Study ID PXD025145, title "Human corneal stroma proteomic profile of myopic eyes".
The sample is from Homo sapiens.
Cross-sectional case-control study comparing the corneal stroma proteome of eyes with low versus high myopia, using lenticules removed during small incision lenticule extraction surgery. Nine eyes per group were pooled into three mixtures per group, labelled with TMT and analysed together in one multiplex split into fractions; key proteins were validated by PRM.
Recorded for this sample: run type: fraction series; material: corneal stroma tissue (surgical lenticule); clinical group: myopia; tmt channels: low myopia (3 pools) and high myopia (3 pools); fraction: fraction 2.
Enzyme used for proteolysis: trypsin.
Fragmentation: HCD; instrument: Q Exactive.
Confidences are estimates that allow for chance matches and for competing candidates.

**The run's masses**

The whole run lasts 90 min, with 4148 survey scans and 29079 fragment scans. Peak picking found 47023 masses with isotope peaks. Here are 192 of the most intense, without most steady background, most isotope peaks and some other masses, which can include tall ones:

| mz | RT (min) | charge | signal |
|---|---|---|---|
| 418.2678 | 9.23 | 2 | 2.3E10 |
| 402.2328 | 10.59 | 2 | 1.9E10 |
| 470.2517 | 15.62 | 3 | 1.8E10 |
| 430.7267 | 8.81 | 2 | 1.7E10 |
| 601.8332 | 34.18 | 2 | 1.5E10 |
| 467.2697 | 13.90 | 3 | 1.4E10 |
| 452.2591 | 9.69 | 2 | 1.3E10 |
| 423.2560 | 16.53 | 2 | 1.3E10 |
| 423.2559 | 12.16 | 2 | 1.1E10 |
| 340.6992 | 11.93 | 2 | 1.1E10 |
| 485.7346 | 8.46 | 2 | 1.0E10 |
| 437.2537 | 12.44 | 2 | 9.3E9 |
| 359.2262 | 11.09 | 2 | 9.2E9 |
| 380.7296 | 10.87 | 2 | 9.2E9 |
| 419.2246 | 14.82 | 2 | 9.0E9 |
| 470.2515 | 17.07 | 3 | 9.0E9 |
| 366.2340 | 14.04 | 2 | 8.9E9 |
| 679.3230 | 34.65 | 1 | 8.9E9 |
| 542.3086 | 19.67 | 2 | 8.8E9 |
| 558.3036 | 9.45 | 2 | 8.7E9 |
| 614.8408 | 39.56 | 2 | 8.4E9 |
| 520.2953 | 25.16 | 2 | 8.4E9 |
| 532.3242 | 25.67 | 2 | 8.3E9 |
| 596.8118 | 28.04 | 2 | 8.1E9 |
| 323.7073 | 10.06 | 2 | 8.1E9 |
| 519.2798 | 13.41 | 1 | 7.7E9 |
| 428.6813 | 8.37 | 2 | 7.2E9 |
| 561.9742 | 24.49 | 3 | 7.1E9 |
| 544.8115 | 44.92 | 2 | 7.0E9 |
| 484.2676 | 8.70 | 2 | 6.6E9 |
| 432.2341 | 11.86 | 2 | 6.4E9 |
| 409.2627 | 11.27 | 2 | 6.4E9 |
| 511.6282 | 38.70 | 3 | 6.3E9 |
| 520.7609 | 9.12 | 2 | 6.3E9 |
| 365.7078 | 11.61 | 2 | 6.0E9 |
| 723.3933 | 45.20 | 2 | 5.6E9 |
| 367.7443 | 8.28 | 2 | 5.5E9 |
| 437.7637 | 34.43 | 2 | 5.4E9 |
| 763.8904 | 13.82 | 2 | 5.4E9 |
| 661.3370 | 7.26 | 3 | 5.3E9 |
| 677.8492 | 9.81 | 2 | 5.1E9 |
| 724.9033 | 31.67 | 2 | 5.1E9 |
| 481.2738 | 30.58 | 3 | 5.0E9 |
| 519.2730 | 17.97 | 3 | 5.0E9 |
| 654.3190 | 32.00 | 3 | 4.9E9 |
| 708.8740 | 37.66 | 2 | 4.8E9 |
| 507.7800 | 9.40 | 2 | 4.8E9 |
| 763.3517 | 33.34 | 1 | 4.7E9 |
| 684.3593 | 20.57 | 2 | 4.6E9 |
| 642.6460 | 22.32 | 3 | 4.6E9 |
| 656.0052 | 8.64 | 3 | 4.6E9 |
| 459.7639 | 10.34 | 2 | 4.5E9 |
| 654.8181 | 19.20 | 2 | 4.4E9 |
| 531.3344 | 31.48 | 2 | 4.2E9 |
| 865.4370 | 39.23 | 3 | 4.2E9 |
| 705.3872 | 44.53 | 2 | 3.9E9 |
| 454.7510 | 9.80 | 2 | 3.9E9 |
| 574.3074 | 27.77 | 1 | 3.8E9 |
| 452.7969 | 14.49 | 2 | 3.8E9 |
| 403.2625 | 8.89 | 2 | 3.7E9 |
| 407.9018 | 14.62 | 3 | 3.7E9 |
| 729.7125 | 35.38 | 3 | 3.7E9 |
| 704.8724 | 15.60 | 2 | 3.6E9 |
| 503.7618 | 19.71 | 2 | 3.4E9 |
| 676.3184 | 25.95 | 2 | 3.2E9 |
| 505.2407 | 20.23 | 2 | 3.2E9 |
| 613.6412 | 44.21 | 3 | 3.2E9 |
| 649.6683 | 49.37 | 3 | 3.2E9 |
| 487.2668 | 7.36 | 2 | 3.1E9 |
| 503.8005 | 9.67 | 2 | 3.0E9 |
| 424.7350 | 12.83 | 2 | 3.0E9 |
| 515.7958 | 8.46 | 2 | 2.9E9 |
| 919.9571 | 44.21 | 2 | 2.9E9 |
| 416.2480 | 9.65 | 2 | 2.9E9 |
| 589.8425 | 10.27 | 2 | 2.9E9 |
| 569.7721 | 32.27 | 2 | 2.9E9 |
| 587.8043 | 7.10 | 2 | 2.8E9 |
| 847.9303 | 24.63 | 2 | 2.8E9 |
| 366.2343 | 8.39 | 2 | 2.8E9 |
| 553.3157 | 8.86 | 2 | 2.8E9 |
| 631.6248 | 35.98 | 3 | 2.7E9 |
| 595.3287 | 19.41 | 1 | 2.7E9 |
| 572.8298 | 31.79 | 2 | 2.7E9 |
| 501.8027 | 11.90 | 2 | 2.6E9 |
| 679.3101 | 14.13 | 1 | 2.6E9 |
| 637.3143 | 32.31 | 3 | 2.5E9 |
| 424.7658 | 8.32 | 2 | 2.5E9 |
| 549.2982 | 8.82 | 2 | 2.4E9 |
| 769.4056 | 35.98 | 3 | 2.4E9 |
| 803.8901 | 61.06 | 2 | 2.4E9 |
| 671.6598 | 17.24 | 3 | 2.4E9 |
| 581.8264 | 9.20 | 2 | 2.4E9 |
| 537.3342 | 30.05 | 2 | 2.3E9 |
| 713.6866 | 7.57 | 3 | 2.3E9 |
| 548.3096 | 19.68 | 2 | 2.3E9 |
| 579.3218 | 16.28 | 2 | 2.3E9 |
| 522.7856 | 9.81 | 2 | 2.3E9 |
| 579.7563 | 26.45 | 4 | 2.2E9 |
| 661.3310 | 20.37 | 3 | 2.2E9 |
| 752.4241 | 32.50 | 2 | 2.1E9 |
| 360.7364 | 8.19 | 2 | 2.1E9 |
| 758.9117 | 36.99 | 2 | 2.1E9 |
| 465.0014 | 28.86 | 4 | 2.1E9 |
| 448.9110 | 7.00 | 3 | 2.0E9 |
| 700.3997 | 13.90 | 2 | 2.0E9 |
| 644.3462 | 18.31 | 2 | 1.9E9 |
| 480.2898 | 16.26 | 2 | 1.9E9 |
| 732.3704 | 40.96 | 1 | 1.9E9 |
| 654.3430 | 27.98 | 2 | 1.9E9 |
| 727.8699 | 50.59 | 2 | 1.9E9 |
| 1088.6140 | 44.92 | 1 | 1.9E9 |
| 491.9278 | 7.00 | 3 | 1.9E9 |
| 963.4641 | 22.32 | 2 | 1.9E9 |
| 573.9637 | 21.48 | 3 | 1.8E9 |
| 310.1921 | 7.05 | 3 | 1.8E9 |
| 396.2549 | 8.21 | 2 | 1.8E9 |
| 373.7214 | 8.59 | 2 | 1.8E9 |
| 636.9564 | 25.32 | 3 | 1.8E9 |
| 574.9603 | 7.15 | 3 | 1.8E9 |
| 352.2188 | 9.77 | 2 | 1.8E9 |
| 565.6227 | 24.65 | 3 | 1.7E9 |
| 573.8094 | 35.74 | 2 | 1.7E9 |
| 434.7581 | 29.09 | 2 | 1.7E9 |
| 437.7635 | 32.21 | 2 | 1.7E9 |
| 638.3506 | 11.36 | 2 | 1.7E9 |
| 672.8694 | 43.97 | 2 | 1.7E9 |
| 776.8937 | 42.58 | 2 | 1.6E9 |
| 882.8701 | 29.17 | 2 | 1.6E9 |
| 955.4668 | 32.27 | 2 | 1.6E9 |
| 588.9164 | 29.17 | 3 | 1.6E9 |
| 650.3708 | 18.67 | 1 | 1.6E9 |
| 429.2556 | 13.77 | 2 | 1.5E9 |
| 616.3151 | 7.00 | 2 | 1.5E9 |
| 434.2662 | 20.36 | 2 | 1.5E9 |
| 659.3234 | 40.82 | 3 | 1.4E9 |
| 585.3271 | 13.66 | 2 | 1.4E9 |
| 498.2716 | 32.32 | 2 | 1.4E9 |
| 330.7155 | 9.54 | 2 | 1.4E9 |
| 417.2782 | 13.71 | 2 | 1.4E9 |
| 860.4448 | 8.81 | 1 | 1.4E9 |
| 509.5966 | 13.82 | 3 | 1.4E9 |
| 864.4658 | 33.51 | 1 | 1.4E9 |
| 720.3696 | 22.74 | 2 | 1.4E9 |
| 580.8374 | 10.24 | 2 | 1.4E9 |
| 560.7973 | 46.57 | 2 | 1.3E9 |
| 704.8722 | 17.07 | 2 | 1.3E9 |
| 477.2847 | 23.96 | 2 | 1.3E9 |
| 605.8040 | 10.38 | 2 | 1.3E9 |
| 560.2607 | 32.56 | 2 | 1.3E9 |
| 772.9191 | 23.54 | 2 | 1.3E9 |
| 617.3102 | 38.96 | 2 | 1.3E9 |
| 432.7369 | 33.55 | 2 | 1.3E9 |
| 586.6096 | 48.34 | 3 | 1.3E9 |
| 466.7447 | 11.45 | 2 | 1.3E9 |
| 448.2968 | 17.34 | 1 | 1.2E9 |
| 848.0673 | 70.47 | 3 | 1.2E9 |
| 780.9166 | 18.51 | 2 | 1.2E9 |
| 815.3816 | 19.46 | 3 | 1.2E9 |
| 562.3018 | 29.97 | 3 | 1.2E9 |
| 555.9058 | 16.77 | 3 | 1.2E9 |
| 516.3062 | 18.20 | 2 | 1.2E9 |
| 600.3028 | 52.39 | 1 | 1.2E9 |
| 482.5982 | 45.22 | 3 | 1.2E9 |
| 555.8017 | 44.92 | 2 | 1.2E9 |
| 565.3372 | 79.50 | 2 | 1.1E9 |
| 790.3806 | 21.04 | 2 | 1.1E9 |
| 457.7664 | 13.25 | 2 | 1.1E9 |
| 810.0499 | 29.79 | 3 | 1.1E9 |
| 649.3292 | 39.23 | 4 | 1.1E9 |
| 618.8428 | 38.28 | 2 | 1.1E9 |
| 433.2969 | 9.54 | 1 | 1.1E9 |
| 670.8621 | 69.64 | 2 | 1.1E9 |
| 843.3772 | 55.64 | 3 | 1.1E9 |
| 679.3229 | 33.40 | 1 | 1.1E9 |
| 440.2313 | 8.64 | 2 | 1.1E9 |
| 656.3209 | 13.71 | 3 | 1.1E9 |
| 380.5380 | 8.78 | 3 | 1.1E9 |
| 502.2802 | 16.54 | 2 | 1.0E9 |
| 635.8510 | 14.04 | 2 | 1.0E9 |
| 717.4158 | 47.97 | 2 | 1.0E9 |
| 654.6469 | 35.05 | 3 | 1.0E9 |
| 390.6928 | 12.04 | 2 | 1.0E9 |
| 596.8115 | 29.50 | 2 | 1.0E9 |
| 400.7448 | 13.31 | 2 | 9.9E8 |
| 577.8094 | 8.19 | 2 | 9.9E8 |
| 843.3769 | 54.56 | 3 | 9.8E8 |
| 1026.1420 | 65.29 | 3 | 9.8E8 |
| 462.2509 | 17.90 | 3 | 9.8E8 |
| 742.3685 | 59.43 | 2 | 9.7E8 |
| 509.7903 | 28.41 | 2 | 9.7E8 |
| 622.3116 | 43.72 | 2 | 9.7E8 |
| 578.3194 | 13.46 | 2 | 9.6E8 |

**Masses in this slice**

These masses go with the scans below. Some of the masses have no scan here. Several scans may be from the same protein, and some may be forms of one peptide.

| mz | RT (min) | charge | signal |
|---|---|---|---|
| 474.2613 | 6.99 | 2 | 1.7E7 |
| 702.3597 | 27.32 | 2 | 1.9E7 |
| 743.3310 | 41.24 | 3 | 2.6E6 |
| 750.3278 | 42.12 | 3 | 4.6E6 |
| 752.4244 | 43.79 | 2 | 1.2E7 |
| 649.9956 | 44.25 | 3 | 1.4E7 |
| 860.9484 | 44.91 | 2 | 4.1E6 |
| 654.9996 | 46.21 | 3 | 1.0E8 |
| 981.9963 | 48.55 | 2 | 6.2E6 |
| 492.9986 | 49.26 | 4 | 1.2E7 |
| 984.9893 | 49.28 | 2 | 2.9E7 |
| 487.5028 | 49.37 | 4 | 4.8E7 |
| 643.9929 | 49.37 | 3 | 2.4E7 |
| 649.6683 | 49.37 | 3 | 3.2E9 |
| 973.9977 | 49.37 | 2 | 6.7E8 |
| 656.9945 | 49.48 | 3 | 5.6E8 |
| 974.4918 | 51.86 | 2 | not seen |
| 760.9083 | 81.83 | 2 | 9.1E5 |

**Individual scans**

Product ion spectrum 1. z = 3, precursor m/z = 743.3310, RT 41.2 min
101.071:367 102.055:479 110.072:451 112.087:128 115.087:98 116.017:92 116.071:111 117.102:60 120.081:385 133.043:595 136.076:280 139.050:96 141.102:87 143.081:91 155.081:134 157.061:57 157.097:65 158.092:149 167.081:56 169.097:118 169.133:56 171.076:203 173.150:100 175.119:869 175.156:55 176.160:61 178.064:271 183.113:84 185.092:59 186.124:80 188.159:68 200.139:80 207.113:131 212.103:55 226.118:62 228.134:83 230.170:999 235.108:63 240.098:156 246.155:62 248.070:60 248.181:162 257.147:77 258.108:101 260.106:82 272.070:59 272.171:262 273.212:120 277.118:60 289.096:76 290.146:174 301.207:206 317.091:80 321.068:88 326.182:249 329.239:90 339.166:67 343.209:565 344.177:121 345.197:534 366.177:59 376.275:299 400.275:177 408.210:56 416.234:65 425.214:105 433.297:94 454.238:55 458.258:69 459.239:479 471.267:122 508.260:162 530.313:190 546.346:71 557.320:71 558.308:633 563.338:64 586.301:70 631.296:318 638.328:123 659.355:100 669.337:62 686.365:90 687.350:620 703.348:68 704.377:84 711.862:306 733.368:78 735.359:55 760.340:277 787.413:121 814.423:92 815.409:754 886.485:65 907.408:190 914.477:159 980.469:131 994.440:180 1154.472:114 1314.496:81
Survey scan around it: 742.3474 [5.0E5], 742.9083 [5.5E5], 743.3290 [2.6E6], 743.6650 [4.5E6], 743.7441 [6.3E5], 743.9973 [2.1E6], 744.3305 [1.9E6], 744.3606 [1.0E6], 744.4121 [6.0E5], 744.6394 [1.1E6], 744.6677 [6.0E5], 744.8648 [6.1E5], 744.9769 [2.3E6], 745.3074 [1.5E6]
Marked peaks:
- 101.071: immonium Q
- 102.055: immonium E
- 112.087: immonium R-NH3
- 120.081: immonium F
- 133.043: immonium C(cam)
- 158.092: y1-NH3+
- 175.119: y1+
- 230.170: cleaved tag
- 246.155: y2+
- 326.182: y3-NH3+
- 343.209: y3+
- 345.197: b1+
- 454.238: y4-NH3+
- 459.239: b2+
- 471.267: y4+
- 530.313: a3+
- 558.308: b3+
- 631.296: y5+
- 659.355: a4+
- 669.337: b4-H2O+
- 687.350: b4+
- 760.340: y6+
- 787.413: a5+
- 815.409: b5+
- 886.485: a6+
- 907.408: y7+
- 914.477: b6+
- 994.440: y8+
- 1154.472: y9+
- 1314.496: y10+
Best match: [+229.1629]-N[+0.9840]NVEQVC[+57.0215]C[+57.0215]SFEC[+57.0215]QPAR - high, 95%
From: Collagen alpha-1(VI) chain (COL6A1, P12109)

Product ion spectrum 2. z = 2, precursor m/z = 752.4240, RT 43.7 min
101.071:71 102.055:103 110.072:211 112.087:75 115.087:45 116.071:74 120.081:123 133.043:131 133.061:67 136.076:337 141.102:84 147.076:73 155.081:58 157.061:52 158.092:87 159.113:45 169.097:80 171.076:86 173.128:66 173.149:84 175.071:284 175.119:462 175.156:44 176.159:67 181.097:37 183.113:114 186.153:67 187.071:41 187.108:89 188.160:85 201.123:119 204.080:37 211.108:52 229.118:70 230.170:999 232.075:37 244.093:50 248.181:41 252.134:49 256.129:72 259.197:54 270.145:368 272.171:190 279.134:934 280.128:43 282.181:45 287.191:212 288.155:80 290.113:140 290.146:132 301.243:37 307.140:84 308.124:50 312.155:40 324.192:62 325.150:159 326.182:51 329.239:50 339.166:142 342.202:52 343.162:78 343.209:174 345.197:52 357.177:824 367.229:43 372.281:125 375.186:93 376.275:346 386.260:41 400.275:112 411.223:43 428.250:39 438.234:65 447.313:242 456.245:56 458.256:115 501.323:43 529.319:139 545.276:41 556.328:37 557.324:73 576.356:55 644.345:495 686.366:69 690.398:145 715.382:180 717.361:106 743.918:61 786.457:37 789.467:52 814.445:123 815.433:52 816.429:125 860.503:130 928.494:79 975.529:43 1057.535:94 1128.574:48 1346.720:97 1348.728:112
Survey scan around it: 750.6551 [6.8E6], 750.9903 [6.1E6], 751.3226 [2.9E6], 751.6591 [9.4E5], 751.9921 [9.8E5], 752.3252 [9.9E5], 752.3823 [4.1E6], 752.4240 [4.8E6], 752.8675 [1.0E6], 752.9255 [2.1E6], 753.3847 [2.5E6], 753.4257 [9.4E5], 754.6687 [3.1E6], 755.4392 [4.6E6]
Marked peaks:
- 102.055: immonium E
- 230.170: cleaved tag
- 259.197: a1+
- 287.191: b1+
- 325.150: internal VNE-H2O
- 343.162: internal VNE
- 372.281: a2+
- 376.275: y1+
- 400.275: b2+
- 447.313: y2+
- 501.323: a3+
- 529.319: b3+
- 576.356: y3+
- 644.345: b4+
- 690.398: y4+
- 715.382: b5+
- 786.457: a6+
- 789.467: y5+
- 814.445: b6+
- 860.503: y6+
- 928.494: b7+
- 975.529: y7+
- 1057.535: b8+
- 1128.574: b9+
Best match: [+229.1629]-GLEDAVNEAK[+229.1629] - very high, 99%
From: Collagen alpha-1(VI) chain (COL6A1, P12109)

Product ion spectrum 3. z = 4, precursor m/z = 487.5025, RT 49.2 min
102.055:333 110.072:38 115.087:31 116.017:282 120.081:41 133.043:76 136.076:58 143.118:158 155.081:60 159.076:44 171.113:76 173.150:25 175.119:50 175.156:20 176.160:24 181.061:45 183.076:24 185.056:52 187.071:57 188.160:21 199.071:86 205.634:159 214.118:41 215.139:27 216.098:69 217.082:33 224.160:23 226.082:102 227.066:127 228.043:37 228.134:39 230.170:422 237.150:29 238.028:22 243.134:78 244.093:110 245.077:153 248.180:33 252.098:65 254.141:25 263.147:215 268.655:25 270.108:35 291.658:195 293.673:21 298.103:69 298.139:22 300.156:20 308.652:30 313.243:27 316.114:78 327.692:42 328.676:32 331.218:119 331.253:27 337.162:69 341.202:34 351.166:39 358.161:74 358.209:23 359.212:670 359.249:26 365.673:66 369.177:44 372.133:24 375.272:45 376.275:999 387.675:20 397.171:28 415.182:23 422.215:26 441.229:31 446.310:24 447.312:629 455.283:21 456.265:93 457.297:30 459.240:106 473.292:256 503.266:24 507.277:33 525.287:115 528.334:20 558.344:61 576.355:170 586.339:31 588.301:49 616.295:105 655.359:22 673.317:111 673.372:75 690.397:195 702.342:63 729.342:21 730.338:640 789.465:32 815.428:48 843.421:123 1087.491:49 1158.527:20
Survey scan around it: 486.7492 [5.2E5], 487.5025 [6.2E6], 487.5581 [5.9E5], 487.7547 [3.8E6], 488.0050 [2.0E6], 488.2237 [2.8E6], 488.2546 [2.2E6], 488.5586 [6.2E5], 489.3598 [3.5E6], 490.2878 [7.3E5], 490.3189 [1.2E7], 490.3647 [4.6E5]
Against scan 2, this peptide measures about 443.15 Da heavier. Recurring here: scan 2's y1+, y2+, y3+, y4+ and y5+. Shifted by that mass: scan 2's b1+ to 730.338 (b5+ here), b2+ to 843.421 (b6+ here), b4+ to 1087.491 (b8+ here), b5+ to 1158.527 (b9+ here).
Marked peaks:
- 102.055: immonium E
- 133.043: immonium C(cam)
- 143.118: internal GL-CO
- 159.076: internal DA-CO
- 171.113: internal GL
- 187.071: internal DA
- 214.118: internal VN
- 215.139: internal LE-CO
- 216.098: internal NE-CO
- 217.082: internal ED-CO
- 224.160: y2++
- 226.082: internal NE-H2O
- 227.066: internal ED-H2O
- 228.134: internal GGL
- 230.170: cleaved tag
- 243.134: internal LE
- 244.093: internal NE
- 245.077: internal ED
- 298.103: internal EDA-H2O
- 300.156: internal GLE
- 316.114: internal EDA
- 331.218: a1+
- 358.161: internal LED
- 359.212: b1+
- 359.249: y1-NH3+
- 372.133: internal PC[+57.0215]GG
- 376.275: y1+
- 415.182: internal GLED
- 447.312: y2+
- 456.265: b2+
- 558.344: y3-H2O+
- 576.355: y3+
- 588.301: a3+
- 616.295: b3+
- 673.317: b4+
- 673.372: y4-NH3+
- 690.397: y4+
- 702.342: a5+
- 730.338: b5+
- 789.465: y5+
- 815.428: a6+
- 843.421: b6+
- 1087.491: b8+
- 1158.527: b9+
Best match: [+229.1629]-EPC[+57.0215]GGLEDAVNEAK[+229.1629] - very high, 99%
From: Collagen alpha-1(VI) chain (COL6A1, P12109)

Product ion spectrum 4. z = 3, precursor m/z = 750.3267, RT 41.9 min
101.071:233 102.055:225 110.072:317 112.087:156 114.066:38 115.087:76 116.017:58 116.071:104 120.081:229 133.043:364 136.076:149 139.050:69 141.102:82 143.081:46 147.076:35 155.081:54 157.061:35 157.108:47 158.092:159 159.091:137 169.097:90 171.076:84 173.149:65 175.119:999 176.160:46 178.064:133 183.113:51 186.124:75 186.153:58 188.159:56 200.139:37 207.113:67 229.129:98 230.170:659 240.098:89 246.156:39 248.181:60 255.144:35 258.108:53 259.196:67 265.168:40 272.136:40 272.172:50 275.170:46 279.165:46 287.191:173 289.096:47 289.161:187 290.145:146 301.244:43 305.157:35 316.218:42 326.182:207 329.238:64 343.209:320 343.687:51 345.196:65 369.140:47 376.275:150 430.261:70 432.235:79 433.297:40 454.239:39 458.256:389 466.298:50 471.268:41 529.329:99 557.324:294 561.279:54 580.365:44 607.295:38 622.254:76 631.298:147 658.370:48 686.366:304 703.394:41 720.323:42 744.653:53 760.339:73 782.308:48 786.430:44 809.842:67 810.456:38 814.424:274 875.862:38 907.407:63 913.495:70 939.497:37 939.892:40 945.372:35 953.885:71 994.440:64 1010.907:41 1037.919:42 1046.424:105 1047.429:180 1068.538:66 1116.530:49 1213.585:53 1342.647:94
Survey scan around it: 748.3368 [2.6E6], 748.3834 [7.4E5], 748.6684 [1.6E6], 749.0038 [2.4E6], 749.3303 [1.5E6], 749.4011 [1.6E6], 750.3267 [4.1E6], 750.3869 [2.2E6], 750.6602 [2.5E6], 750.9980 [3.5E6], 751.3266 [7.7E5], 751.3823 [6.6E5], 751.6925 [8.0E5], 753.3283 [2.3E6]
Marked peaks: -
Best match: unknown

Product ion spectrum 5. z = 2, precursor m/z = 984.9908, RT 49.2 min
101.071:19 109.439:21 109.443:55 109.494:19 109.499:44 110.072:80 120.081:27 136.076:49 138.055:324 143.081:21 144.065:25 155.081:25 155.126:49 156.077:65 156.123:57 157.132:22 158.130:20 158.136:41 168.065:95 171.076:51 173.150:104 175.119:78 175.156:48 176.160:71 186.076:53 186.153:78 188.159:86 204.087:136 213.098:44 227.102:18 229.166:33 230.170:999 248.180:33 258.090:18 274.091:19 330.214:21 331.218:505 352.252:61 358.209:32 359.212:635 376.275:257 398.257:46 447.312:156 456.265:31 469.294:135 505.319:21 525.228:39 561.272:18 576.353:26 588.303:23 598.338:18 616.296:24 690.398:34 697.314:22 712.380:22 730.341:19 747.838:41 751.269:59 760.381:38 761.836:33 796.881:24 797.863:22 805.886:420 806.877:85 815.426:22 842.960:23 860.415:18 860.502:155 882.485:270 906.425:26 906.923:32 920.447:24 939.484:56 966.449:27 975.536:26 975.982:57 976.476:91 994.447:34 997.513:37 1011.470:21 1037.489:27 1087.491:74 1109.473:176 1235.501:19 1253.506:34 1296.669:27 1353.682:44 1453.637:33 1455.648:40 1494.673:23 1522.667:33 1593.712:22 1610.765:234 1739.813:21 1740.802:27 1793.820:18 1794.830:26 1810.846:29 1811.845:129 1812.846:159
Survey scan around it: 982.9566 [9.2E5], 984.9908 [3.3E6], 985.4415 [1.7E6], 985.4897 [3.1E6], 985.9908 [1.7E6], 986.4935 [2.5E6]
Compared with scan 3, the neutral mass is about 21.99 Da heavier. Recurring here: scan 3's b1+, b2+, b3+, b5+, y1+, y2+, y3+ and y4+. Moved by the same mass: that scan's b8+ to 1109.473.
Marked peaks:
- 230.170: cleaved tag
- 331.218: a1+
- 359.212: b1+
- 376.275: y1+
- 447.312: y2+
- 456.265: b2+
- 576.353: y3+
- 588.303: a3+
- 616.296: b3+
- 690.398: y4+
- 730.341: b5+
- 796.881: y13-H2O++
- 805.886: y13++
- 860.502: y6+
- 966.449: a7+
- 975.536: y7+
- 975.982: parent-H2O++
- 976.476: parent-NH3++
- 994.447: b7+
- 1109.473: b8+
- 1296.669: y10+
- 1353.682: y11+
- 1494.673: a12+
- 1522.667: b12+
- 1593.712: b13+
- 1610.765: y13+
Best match: [+229.1629]-EPC[+57.0215]GGLEDAVNEAK[+229.1629] plus a sodium ion in place of a proton (+21.982 Da), site not determined - high, 90%
From: Collagen alpha-1(VI) chain (COL6A1, P12109)

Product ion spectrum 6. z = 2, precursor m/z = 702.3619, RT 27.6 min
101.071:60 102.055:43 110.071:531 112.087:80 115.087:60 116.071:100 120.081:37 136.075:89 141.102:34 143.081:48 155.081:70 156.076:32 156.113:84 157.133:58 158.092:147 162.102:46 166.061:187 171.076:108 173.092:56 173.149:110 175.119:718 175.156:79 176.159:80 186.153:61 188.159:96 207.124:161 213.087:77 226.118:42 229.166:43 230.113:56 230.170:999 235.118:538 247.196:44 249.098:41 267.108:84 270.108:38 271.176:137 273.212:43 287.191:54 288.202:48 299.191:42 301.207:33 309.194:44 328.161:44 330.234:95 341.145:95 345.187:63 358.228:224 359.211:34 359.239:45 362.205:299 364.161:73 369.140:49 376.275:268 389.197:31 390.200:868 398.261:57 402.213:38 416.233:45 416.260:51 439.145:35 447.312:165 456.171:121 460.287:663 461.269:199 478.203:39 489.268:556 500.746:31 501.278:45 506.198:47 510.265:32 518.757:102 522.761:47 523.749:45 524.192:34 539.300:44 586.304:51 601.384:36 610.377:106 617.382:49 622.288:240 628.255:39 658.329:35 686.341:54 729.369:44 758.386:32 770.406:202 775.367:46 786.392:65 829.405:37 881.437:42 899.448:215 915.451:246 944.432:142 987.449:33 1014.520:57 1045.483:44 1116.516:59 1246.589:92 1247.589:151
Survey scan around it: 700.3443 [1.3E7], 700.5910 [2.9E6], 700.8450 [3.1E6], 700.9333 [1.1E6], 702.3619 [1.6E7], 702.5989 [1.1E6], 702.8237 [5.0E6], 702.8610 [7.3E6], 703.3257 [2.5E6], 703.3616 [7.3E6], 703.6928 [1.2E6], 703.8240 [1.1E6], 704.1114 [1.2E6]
Marked peaks:
- 101.071: immonium Q
- 112.087: immonium R-NH3
- 158.092: y1-NH3+
- 175.119: y1+
- 230.170: cleaved tag
- 271.176: y2-NH3+
- 288.202: y2+
- 341.145: internal PDQ
- 359.239: y3+
- 362.205: a1+
- 390.200: b1+
- 456.171: internal PDQD
- 460.287: y4+
- 461.269: a2+
- 489.268: b2+
- 628.255: internal PDQDTA
- 686.341: y6-NH3+
- 829.405: b5+
- 915.451: y8+
- 944.432: b6+
- 1014.520: y9+
- 1045.483: b7+
- 1116.516: b8+
Best match: [+229.1629]-C[+57.0215]VPDQDTAIR - very high, 99%
From: Immunoglobulin heavy constant mu (IGHM, P01871) (or a close relative)

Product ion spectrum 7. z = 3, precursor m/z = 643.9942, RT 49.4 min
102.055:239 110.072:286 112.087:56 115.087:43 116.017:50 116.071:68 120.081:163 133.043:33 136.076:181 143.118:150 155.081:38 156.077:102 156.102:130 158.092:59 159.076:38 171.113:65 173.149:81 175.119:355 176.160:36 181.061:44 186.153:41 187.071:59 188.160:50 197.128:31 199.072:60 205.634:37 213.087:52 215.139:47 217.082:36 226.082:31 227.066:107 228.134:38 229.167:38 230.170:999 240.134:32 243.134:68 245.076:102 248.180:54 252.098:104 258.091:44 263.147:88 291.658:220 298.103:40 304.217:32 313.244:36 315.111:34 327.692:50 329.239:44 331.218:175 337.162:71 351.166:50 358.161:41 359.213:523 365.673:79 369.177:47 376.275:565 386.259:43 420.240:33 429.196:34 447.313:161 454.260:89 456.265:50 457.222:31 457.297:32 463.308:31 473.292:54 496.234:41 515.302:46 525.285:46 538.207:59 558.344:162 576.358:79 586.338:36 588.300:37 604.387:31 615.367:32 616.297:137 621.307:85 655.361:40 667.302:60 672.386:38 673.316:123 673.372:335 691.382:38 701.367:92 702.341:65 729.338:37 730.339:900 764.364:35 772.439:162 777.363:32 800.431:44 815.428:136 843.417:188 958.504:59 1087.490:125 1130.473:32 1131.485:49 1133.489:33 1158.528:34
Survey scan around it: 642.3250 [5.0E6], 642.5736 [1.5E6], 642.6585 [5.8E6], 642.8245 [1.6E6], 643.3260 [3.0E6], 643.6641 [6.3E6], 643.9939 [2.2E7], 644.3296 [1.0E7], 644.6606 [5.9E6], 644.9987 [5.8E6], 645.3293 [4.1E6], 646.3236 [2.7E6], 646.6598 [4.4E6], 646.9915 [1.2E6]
Against scan 3, this peptide measures about 17.02 Da lighter. Recurring here: that scan's b4+, b5+, b6+, b8+, b9+, y1+, y2+ and y3+. Moved by the same mass: scan 3's y4+ to 673.372, y5+ to 772.439.
Marked peaks:
- 102.055: immonium E
- 133.043: immonium C(cam)
- 228.134: internal GGL
- 230.170: cleaved tag
- 298.103: internal N[-17.0265]EA
- 315.111: internal PC[+57.0215]G
- 331.218: a1+
- 358.161: internal LED
- 359.213: b1+
- 376.275: y1+
- 429.196: internal LEDA
- 447.313: y2+
- 456.265: b2+
- 558.344: y3-H2O+
- 576.358: y3+
- 588.300: a3+
- 616.297: b3+
- 655.361: y4-H2O+
- 673.316: b4+
- 673.372: y4+
- 702.341: a5+
- 729.338: y12-NH3++
- 730.339: b5+
- 772.439: y5+
- 815.428: a6+
- 843.417: b6+
- 958.504: y7+
- 1087.490: b8+
- 1158.528: b9+
Best match: [+229.1629]-EPC[+57.0215]GGLEDAVN[-17.0265]EAK[+229.1629] - moderate, 75%; else anything else - very low, 25%
From: Collagen alpha-1(VI) chain (COL6A1, P12109), if the peptide is right

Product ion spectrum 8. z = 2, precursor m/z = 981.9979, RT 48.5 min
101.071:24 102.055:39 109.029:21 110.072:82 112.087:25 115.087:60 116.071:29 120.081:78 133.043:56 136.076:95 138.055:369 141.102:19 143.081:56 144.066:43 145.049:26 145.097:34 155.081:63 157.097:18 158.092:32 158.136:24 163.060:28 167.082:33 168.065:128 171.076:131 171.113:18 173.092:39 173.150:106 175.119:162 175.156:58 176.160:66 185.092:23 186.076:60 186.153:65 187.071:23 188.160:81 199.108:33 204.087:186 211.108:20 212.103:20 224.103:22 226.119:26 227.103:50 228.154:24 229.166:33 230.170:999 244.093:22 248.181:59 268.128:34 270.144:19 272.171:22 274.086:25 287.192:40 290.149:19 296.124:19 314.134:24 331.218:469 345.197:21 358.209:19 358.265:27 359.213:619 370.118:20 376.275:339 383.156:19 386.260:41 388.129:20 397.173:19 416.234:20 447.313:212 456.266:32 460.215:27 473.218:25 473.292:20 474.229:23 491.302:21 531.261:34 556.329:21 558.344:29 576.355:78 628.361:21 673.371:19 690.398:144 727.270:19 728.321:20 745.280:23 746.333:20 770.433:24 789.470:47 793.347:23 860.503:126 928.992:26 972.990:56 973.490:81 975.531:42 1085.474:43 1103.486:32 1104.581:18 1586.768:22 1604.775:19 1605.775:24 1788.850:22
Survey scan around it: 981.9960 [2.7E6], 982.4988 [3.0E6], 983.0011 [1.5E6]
Marked peaks:
- 102.055: immonium E
- 133.043: immonium C(cam)
- 230.170: cleaved tag
- 331.218: a1+
- 358.265: y1-H2O+
- 359.213: b1+
- 376.275: y1+
- 388.129: internal P[+15.9949]C[+57.0215]GG
- 447.313: y2+
- 558.344: y3-H2O+
- 576.355: y3+
- 673.371: y4-NH3+
- 690.398: y4+
- 728.321: b5-H2O+
- 746.333: b5+
- 789.470: y5+
- 860.503: y6+
- 972.990: parent-H2O++
- 973.490: parent-NH3++
- 975.531: y7+
- 1085.474: b8-H2O+
- 1103.486: b8+
- 1104.581: y8+
- 1586.768: y13-H2O+
- 1604.775: y13+
- 1605.775: y13+ M+1
Best match: [+229.1629]-EP[+15.9949]C[+57.0215]GGLEDAVNEAK[+229.1629] - low, 45%; else anything else - low, 55%
From: Collagen alpha-1(VI) chain (COL6A1, P12109), if the peptide is right

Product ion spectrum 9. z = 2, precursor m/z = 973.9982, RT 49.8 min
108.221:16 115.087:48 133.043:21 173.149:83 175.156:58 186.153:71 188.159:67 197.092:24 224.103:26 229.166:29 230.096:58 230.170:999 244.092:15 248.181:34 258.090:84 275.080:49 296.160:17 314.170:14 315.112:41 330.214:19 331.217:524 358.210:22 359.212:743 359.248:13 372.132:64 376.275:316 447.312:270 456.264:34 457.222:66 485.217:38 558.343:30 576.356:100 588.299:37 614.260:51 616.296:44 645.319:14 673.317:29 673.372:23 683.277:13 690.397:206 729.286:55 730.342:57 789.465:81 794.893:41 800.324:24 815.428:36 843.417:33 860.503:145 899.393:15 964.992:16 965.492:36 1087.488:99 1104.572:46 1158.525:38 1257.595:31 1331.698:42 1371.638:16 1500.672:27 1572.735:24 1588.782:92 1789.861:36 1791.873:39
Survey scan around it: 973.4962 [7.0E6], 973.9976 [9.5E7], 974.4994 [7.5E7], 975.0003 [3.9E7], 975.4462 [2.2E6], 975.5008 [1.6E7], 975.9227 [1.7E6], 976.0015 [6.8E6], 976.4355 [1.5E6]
Same neutral mass as scan 3, at another charge. Recurring here: that scan's b6+, b8+, b9+, y1+, y2+, y3+, y4+ and y5+.
Marked peaks:
- 133.043: immonium C(cam)
- 230.096: internal PC[+57.0215]-CO
- 230.170: cleaved tag
- 244.092: internal NE
- 258.090: internal PC[+57.0215]
- 275.080: internal C[+57.0215]GG
- 315.112: internal PC[+57.0215]G
- 331.217: a1+
- 359.212: b1+
- 359.248: y1-NH3+
- 372.132: internal PC[+57.0215]GG
- 376.275: y1+
- 447.312: y2+
- 456.264: b2+
- 485.217: internal PC[+57.0215]GGL
- 558.343: y3-H2O+
- 576.356: y3+
- 588.299: a3+
- 614.260: internal PC[+57.0215]GGLE
- 616.296: b3+
- 645.319: a4+
- 673.317: b4+
- 673.372: y4-NH3+
- 690.397: y4+
- 730.342: b5+
- 789.465: y5+
- 794.893: y13++
- 815.428: a6+
- 843.417: b6+
- 860.503: y6+
- 964.992: parent-H2O++
- 965.492: parent-NH3++
- 1087.488: b8+
- 1104.572: y8+
- 1158.525: b9+
- 1257.595: b10+
- 1331.698: y11+
- 1371.638: b11+
- 1500.672: b12+
- 1588.782: y13+
Best match: [+229.1629]-EPC[+57.0215]GGLEDAVNEAK[+229.1629] - very high, 99%
From: Collagen alpha-1(VI) chain (COL6A1, P12109)

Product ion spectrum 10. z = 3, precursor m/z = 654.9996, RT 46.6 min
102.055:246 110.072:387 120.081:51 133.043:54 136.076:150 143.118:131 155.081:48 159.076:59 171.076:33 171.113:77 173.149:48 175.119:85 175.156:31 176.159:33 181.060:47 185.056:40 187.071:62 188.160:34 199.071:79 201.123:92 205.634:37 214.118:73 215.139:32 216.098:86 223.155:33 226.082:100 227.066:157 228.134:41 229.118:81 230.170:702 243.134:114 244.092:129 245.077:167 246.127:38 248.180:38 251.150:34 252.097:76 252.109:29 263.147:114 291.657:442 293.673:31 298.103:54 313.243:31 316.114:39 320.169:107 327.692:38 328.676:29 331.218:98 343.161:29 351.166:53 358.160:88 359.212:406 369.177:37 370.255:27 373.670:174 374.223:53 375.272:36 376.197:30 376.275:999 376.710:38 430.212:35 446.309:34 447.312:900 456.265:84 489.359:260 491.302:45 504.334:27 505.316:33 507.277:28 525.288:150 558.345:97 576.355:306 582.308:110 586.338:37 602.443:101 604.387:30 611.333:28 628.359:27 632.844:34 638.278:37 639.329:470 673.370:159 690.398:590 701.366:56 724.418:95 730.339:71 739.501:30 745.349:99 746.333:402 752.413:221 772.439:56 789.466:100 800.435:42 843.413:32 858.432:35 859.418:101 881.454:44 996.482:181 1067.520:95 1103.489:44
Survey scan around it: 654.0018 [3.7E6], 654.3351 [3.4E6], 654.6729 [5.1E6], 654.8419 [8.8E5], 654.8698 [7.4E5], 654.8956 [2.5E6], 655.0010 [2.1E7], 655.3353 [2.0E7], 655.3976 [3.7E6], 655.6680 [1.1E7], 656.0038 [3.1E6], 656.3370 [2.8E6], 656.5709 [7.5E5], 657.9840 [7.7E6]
Marked peaks:
- 102.055: immonium E
- 133.043: immonium C(cam)
- 228.134: internal GGL
- 230.170: cleaved tag
- 298.103: internal EDA-H2O
- 316.114: internal EDA
- 331.218: a1+
- 343.161: internal VNE
- 358.160: internal LED
- 359.212: b1+
- 376.275: y1+
- 447.312: y2+
- 558.345: y3-H2O+
- 576.355: y3+
- 673.370: y4-NH3+
- 690.398: y4+
- 746.333: b5+
- 772.439: y5-NH3+
- 789.466: y5+
- 859.418: b6+
- 1103.489: b8+
Best match: [+229.1629]-EP[+15.9949]C[+57.0215]GGLEDAVNEAK[+229.1629] - low, 50%; else anything else - low, 50%
From: Collagen alpha-1(VI) chain (COL6A1, P12109), if the peptide is right

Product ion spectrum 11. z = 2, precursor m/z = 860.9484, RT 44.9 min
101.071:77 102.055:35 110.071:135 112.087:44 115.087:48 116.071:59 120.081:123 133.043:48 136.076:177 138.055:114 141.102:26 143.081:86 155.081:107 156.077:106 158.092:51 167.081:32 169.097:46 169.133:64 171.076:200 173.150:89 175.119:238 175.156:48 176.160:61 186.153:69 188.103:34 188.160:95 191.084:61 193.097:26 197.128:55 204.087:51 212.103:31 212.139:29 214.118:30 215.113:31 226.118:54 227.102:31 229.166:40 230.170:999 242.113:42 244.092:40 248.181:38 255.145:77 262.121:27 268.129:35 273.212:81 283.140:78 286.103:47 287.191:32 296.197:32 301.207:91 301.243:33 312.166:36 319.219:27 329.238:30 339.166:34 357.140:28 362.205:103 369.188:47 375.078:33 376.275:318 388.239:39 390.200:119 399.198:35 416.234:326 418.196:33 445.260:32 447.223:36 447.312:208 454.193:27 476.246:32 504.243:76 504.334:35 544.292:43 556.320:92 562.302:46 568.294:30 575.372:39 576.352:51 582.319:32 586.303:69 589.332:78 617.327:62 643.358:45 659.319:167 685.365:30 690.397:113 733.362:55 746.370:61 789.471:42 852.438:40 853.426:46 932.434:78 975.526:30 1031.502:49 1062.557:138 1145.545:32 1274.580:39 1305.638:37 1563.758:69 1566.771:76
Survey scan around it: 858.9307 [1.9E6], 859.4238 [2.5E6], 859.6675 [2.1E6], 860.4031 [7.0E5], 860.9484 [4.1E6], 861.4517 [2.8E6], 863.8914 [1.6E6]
Relative to scan 2, the neutral mass is about 217.05 Da heavier. Recurring here: scan 2's y1+, y2+, y3+, y4+, y5+ and y7+. Moved by the same mass: scan 2's b1+ to 504.243 (b3+ here), b2+ to 617.327 (b4+ here), b3+ to 746.370 (b5+ here), b5+ to 932.434 (b7+ here), b6+ to 1031.502 (b8+ here).
Marked peaks:
- 102.055: immonium E
- 133.043: immonium C(cam)
- 230.170: cleaved tag
- 362.205: a1+
- 376.275: y1+
- 390.200: b1+
- 447.223: b2+
- 447.312: y2+
- 476.246: a3+
- 504.243: b3+
- 576.352: y3+
- 589.332: a4+
- 617.327: b4+
- 690.397: y4+
- 746.370: b5+
- 789.471: y5+
- 852.438: parent-NH3++
- 932.434: b7+
- 975.526: y7+
- 1031.502: b8+
- 1145.545: b9+
- 1274.580: b10+
Best match: [+229.1629]-C[+57.0215]GGLEDAVNEAK[+229.1629] - very high, 99%
From: Collagen alpha-1(VI) chain (COL6A1, P12109)

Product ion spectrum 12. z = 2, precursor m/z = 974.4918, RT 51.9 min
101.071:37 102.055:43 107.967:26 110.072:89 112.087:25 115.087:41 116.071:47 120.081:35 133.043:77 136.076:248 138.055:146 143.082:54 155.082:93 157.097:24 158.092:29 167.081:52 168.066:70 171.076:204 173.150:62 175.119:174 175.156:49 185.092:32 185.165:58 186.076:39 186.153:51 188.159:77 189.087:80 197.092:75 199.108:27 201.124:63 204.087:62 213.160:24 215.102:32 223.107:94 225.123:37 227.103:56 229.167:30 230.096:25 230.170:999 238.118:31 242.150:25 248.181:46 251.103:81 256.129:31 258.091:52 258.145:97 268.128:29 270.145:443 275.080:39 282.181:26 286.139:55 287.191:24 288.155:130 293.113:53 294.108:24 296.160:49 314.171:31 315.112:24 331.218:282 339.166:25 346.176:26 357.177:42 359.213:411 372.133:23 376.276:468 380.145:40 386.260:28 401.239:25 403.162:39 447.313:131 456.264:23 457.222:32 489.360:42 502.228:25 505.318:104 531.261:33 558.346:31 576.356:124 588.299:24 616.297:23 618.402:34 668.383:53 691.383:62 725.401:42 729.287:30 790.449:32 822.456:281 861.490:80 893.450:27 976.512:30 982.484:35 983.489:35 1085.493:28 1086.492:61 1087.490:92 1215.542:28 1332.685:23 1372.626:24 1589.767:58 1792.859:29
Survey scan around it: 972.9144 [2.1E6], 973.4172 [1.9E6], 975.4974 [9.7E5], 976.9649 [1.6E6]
Against scan 9, the neutral mass is about 0.99 Da heavier. The peaks in common include that scan's b1+, b2+, b3+, b8+, y1+, y2+ and y3+. Shifted by that mass: scan 9's b11+ to 1372.626, y4+ to 691.383, y5+ to 790.449, y6+ to 861.490, y11+ to 1332.685.
Marked peaks:
- 102.055: immonium E
- 133.043: immonium C(cam)
- 230.170: cleaved tag
- 275.080: internal C[+57.0215]GG
- 286.139: internal DAV
- 315.112: internal PC[+57.0215]G
- 331.218: a1+
- 357.177: internal GGLE
- 359.213: b1+
- 372.133: internal PC[+57.0215]GG
- 376.276: y1+
- 447.313: y2+
- 456.264: b2+
- 558.346: y3-H2O+
- 576.356: y3+
- 588.299: a3+
- 616.297: b3+
- 691.383: y4+
- 790.449: y5+
- 861.490: y6+
- 976.512: y7+
- 1087.490: b8+
- 1332.685: y11+
- 1372.626: b11+
- 1589.767: y13+
Best match: [+229.1629]-EPC[+57.0215]GGLEDAVN[+0.9840]EAK[+229.1629] - very high, 99%
From: Collagen alpha-1(VI) chain (COL6A1, P12109)

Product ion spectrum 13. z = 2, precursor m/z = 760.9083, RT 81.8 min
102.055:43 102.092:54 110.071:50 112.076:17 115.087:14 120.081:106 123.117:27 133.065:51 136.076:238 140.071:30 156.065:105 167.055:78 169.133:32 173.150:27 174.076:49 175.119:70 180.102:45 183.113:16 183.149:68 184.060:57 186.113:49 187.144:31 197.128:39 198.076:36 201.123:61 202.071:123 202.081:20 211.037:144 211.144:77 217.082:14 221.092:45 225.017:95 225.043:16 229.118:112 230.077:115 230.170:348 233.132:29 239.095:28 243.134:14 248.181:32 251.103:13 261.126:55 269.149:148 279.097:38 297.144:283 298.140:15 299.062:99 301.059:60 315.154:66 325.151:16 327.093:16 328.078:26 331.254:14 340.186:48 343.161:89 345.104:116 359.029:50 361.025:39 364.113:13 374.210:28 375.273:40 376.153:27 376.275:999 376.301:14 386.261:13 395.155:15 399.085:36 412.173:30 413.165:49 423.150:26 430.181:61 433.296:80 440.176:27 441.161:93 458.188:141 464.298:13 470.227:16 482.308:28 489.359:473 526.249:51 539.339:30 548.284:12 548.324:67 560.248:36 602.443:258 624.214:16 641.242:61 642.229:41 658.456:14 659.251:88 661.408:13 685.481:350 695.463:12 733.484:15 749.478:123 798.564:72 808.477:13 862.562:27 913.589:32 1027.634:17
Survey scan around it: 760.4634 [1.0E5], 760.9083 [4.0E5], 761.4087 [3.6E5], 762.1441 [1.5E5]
Marked peaks: -
Best match: unknown

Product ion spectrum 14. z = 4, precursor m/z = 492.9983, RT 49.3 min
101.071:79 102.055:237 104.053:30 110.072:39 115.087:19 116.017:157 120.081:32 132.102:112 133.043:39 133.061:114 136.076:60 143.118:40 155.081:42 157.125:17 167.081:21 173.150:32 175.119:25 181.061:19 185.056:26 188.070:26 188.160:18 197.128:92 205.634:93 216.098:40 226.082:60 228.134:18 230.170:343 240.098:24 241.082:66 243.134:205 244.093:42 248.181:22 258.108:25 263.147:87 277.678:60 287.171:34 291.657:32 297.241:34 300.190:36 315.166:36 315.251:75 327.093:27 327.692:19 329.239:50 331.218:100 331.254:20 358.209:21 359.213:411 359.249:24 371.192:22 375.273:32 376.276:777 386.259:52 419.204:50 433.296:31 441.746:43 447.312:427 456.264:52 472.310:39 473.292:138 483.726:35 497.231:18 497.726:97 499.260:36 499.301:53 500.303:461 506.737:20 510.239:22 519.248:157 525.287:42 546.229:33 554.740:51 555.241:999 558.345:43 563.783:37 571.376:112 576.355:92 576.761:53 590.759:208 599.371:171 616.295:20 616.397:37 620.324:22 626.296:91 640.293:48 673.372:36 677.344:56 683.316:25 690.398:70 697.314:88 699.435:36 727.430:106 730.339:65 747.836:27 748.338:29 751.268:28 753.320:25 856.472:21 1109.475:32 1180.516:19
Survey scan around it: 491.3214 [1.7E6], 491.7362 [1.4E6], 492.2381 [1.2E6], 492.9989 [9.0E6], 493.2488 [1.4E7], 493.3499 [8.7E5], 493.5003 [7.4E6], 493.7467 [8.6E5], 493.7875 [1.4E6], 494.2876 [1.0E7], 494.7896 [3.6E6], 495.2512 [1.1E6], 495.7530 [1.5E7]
Same neutral mass as scan 5, in a different charge state and at about the same time. Recurring here: scan 5's b2+, b3+, b5+, b8+, y1+, y2+, y3+ and y4+.
Marked peaks:
- 102.055: immonium E
- 133.043: immonium C(cam)
- 228.134: internal GGL
- 230.170: cleaved tag
- 331.218: a1+
- 359.213: b1+
- 359.249: y1-NH3+
- 376.276: y1+
- 447.312: y2+
- 456.264: b2+
- 558.345: y3-H2O+
- 563.783: y8++
- 576.355: y3+
- 616.295: b3+
- 620.324: y9++
- 673.372: y4-NH3+
- 677.344: y11++
- 690.398: y4+
- 730.339: b5+
- 1109.475: b8+
- 1180.516: b9+
Best match: [+229.1629]-EPC[+57.0215]GGLEDAVNEAK[+229.1629] + a sodium ion in place of a proton (+21.982 Da) (site open) - high, 90%
From: Collagen alpha-1(VI) chain (COL6A1, P12109)

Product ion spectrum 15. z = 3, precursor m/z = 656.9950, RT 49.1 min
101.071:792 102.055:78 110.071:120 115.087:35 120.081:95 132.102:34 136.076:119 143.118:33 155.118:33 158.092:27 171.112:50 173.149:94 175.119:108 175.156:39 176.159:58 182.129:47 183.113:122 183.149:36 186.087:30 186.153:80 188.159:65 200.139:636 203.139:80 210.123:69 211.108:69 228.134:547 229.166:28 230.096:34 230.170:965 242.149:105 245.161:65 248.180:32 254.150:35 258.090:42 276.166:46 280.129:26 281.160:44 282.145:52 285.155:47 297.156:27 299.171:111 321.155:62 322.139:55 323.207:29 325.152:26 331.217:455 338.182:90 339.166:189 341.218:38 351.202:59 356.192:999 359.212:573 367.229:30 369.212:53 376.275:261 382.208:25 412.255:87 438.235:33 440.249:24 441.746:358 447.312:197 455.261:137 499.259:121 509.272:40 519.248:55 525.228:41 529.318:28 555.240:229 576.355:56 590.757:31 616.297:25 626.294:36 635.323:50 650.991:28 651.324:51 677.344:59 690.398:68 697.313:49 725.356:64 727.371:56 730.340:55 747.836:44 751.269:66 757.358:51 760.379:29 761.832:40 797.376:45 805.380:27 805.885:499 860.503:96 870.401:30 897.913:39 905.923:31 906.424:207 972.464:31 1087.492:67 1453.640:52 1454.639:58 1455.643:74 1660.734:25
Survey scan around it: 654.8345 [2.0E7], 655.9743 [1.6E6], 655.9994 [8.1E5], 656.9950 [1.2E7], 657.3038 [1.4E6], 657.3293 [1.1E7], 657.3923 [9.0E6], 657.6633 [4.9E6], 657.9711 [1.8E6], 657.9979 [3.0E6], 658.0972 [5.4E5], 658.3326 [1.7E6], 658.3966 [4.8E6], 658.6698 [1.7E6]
The same neutral mass as scan 14, at another charge and at about the same time. A modification may sit on another residue here, which would move the fragments between the two sites. Recurring here: scan 14's b1+, b3+, b5+, y1+, y2+, y3+, y4+ and y11++.
Marked peaks:
- 102.055: immonium E
- 228.134: internal GGL
- 230.170: cleaved tag
- 285.155: internal AVN
- 331.217: a1+
- 359.212: b1+
- 376.275: y1+
- 447.312: y2+
- 499.259: y7++
- 576.355: y3+
- 616.297: b3+
- 650.991: parent-H2O+++
- 651.324: parent-NH3+++
- 677.344: y11++
- 690.398: y4+
- 730.340: b5+
- 757.358: y12++
- 797.376: y13-NH3++
- 805.885: y13++
- 860.503: y6+
- 972.464: b7+
Best match: [+229.1629]-EPC[+57.0215]GGLEDAVNEAK[+229.1629], carrying a sodium ion in place of a proton (+21.982 Da) at an undetermined site - high, 90%
From: Collagen alpha-1(VI) chain (COL6A1, P12109)

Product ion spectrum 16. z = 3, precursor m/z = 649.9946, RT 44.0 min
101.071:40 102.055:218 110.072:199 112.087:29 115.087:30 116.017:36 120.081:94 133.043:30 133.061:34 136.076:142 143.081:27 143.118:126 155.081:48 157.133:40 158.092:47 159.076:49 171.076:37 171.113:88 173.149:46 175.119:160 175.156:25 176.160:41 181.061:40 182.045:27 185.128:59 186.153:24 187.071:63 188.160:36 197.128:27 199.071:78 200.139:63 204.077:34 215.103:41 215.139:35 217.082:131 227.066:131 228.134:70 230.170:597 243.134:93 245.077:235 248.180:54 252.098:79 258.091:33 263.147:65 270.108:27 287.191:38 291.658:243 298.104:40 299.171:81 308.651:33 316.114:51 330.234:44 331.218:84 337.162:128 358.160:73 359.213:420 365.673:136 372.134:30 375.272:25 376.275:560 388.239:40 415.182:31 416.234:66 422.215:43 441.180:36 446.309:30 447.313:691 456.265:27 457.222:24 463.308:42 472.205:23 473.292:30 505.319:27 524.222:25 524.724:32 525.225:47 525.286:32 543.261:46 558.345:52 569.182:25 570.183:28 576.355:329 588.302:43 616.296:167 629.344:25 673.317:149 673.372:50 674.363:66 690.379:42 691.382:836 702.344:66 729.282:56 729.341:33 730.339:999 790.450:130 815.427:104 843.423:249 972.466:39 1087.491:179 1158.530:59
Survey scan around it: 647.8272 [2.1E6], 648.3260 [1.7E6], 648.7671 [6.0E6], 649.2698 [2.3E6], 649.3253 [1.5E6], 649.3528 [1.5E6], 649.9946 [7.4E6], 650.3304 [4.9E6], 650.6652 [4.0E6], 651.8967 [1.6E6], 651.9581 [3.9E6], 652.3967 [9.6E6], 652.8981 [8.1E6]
The same neutral mass as scan 12, in a different charge state, but 8 min earlier. Shared peaks include that scan's b2+, b3+, b8+, y1+, y2+, y3+, y4+ and y5+.
Marked peaks:
- 102.055: immonium E
- 133.043: immonium C(cam)
- 143.118: internal GL-CO
- 159.076: internal DA-CO
- 171.113: internal GL
- 187.071: internal DA
- 215.103: internal VN[+0.9840]
- 215.139: internal LE-CO
- 217.082: internal ED-CO
- 227.066: internal ED-H2O
- 228.134: internal GGL
- 230.170: cleaved tag
- 243.134: internal LE
- 245.077: internal ED
- 258.091: internal PC[+57.0215]
- 298.104: internal EDA-H2O
- 316.114: internal EDA
- 331.218: a1+
- 358.160: internal LED
- 359.213: b1+
- 372.134: internal PC[+57.0215]GG
- 376.275: y1+
- 415.182: internal GLED
- 447.313: y2+
- 456.265: b2+
- 558.345: y3-H2O+
- 576.355: y3+
- 588.302: a3+
- 616.296: b3+
- 673.317: b4+
- 673.372: y4-H2O+
- 691.382: y4+
- 702.344: a5+
- 730.339: b5+
- 790.450: y5+
- 815.427: a6+
- 843.423: b6+
- 972.466: b7+
- 1087.491: b8+
- 1158.530: b9+
Best match: [+229.1629]-EPC[+57.0215]GGLEDAVN[+0.9840]EAK[+229.1629] - very high, 99%
From: Collagen alpha-1(VI) chain (COL6A1, P12109)

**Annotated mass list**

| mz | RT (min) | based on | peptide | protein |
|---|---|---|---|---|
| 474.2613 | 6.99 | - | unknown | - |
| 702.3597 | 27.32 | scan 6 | [+229.1629]-C[+57.0215]VPDQDTAIR | IGHM (or a close relative) |
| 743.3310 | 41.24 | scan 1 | [+229.1629]-N[+0.9840]NVEQVC[+57.0215]C[+57.0215]SFEC[+57.0215]QPAR | COL6A1 |
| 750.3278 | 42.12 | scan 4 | unknown | - |
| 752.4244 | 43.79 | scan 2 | [+229.1629]-GLEDAVNEAK[+229.1629] | COL6A1 |
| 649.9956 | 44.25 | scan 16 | [+229.1629]-EPC[+57.0215]GGLEDAVN[+0.9840]EAK[+229.1629] | COL6A1 |
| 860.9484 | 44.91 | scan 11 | [+229.1629]-C[+57.0215]GGLEDAVNEAK[+229.1629] | COL6A1 |
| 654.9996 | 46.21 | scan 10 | [+229.1629]-EP[+15.9949]C[+57.0215]GGLEDAVNEAK[+229.1629] (only a guess) | COL6A1, if the peptide is right |
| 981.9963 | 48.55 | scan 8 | [+229.1629]-EP[+15.9949]C[+57.0215]GGLEDAVNEAK[+229.1629] (only a guess) | COL6A1, if the peptide is right |
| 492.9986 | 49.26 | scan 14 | [+229.1629]-EPC[+57.0215]GGLEDAVNEAK[+229.1629], carrying a sodium ion in place of a proton (+21.982 Da) at an undetermined site | COL6A1 |
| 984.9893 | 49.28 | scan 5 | [+229.1629]-EPC[+57.0215]GGLEDAVNEAK[+229.1629] with a sodium ion in place of a proton (+21.982 Da) (unlocalised) | COL6A1 |
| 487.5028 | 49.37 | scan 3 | [+229.1629]-EPC[+57.0215]GGLEDAVNEAK[+229.1629] | COL6A1 |
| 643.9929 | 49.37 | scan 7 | [+229.1629]-EPC[+57.0215]GGLEDAVN[-17.0265]EAK[+229.1629] (uncertain) | COL6A1, if the peptide is right |
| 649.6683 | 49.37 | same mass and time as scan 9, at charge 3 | [+229.1629]-EPC[+57.0215]GGLEDAVNEAK[+229.1629] | COL6A1 |
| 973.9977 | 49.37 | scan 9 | [+229.1629]-EPC[+57.0215]GGLEDAVNEAK[+229.1629] | COL6A1 |
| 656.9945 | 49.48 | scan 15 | [+229.1629]-EPC[+57.0215]GGLEDAVNEAK[+229.1629], carrying a sodium ion in place of a proton (+21.982 Da) at an undetermined site | COL6A1 |
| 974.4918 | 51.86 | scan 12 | [+229.1629]-EPC[+57.0215]GGLEDAVN[+0.9840]EAK[+229.1629] | COL6A1 |
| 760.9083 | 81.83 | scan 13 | unknown | - |

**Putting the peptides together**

- Scans 1, 2, 3, 5, 9, 11, 12, 14, 15 and 16: 4 peptides of Collagen alpha-1(VI) chain (COL6A1, P12109). These scans cover residues 167-180 and 241-256 of its 1028 residues. Scans 7, 8 and 10 may belong here too.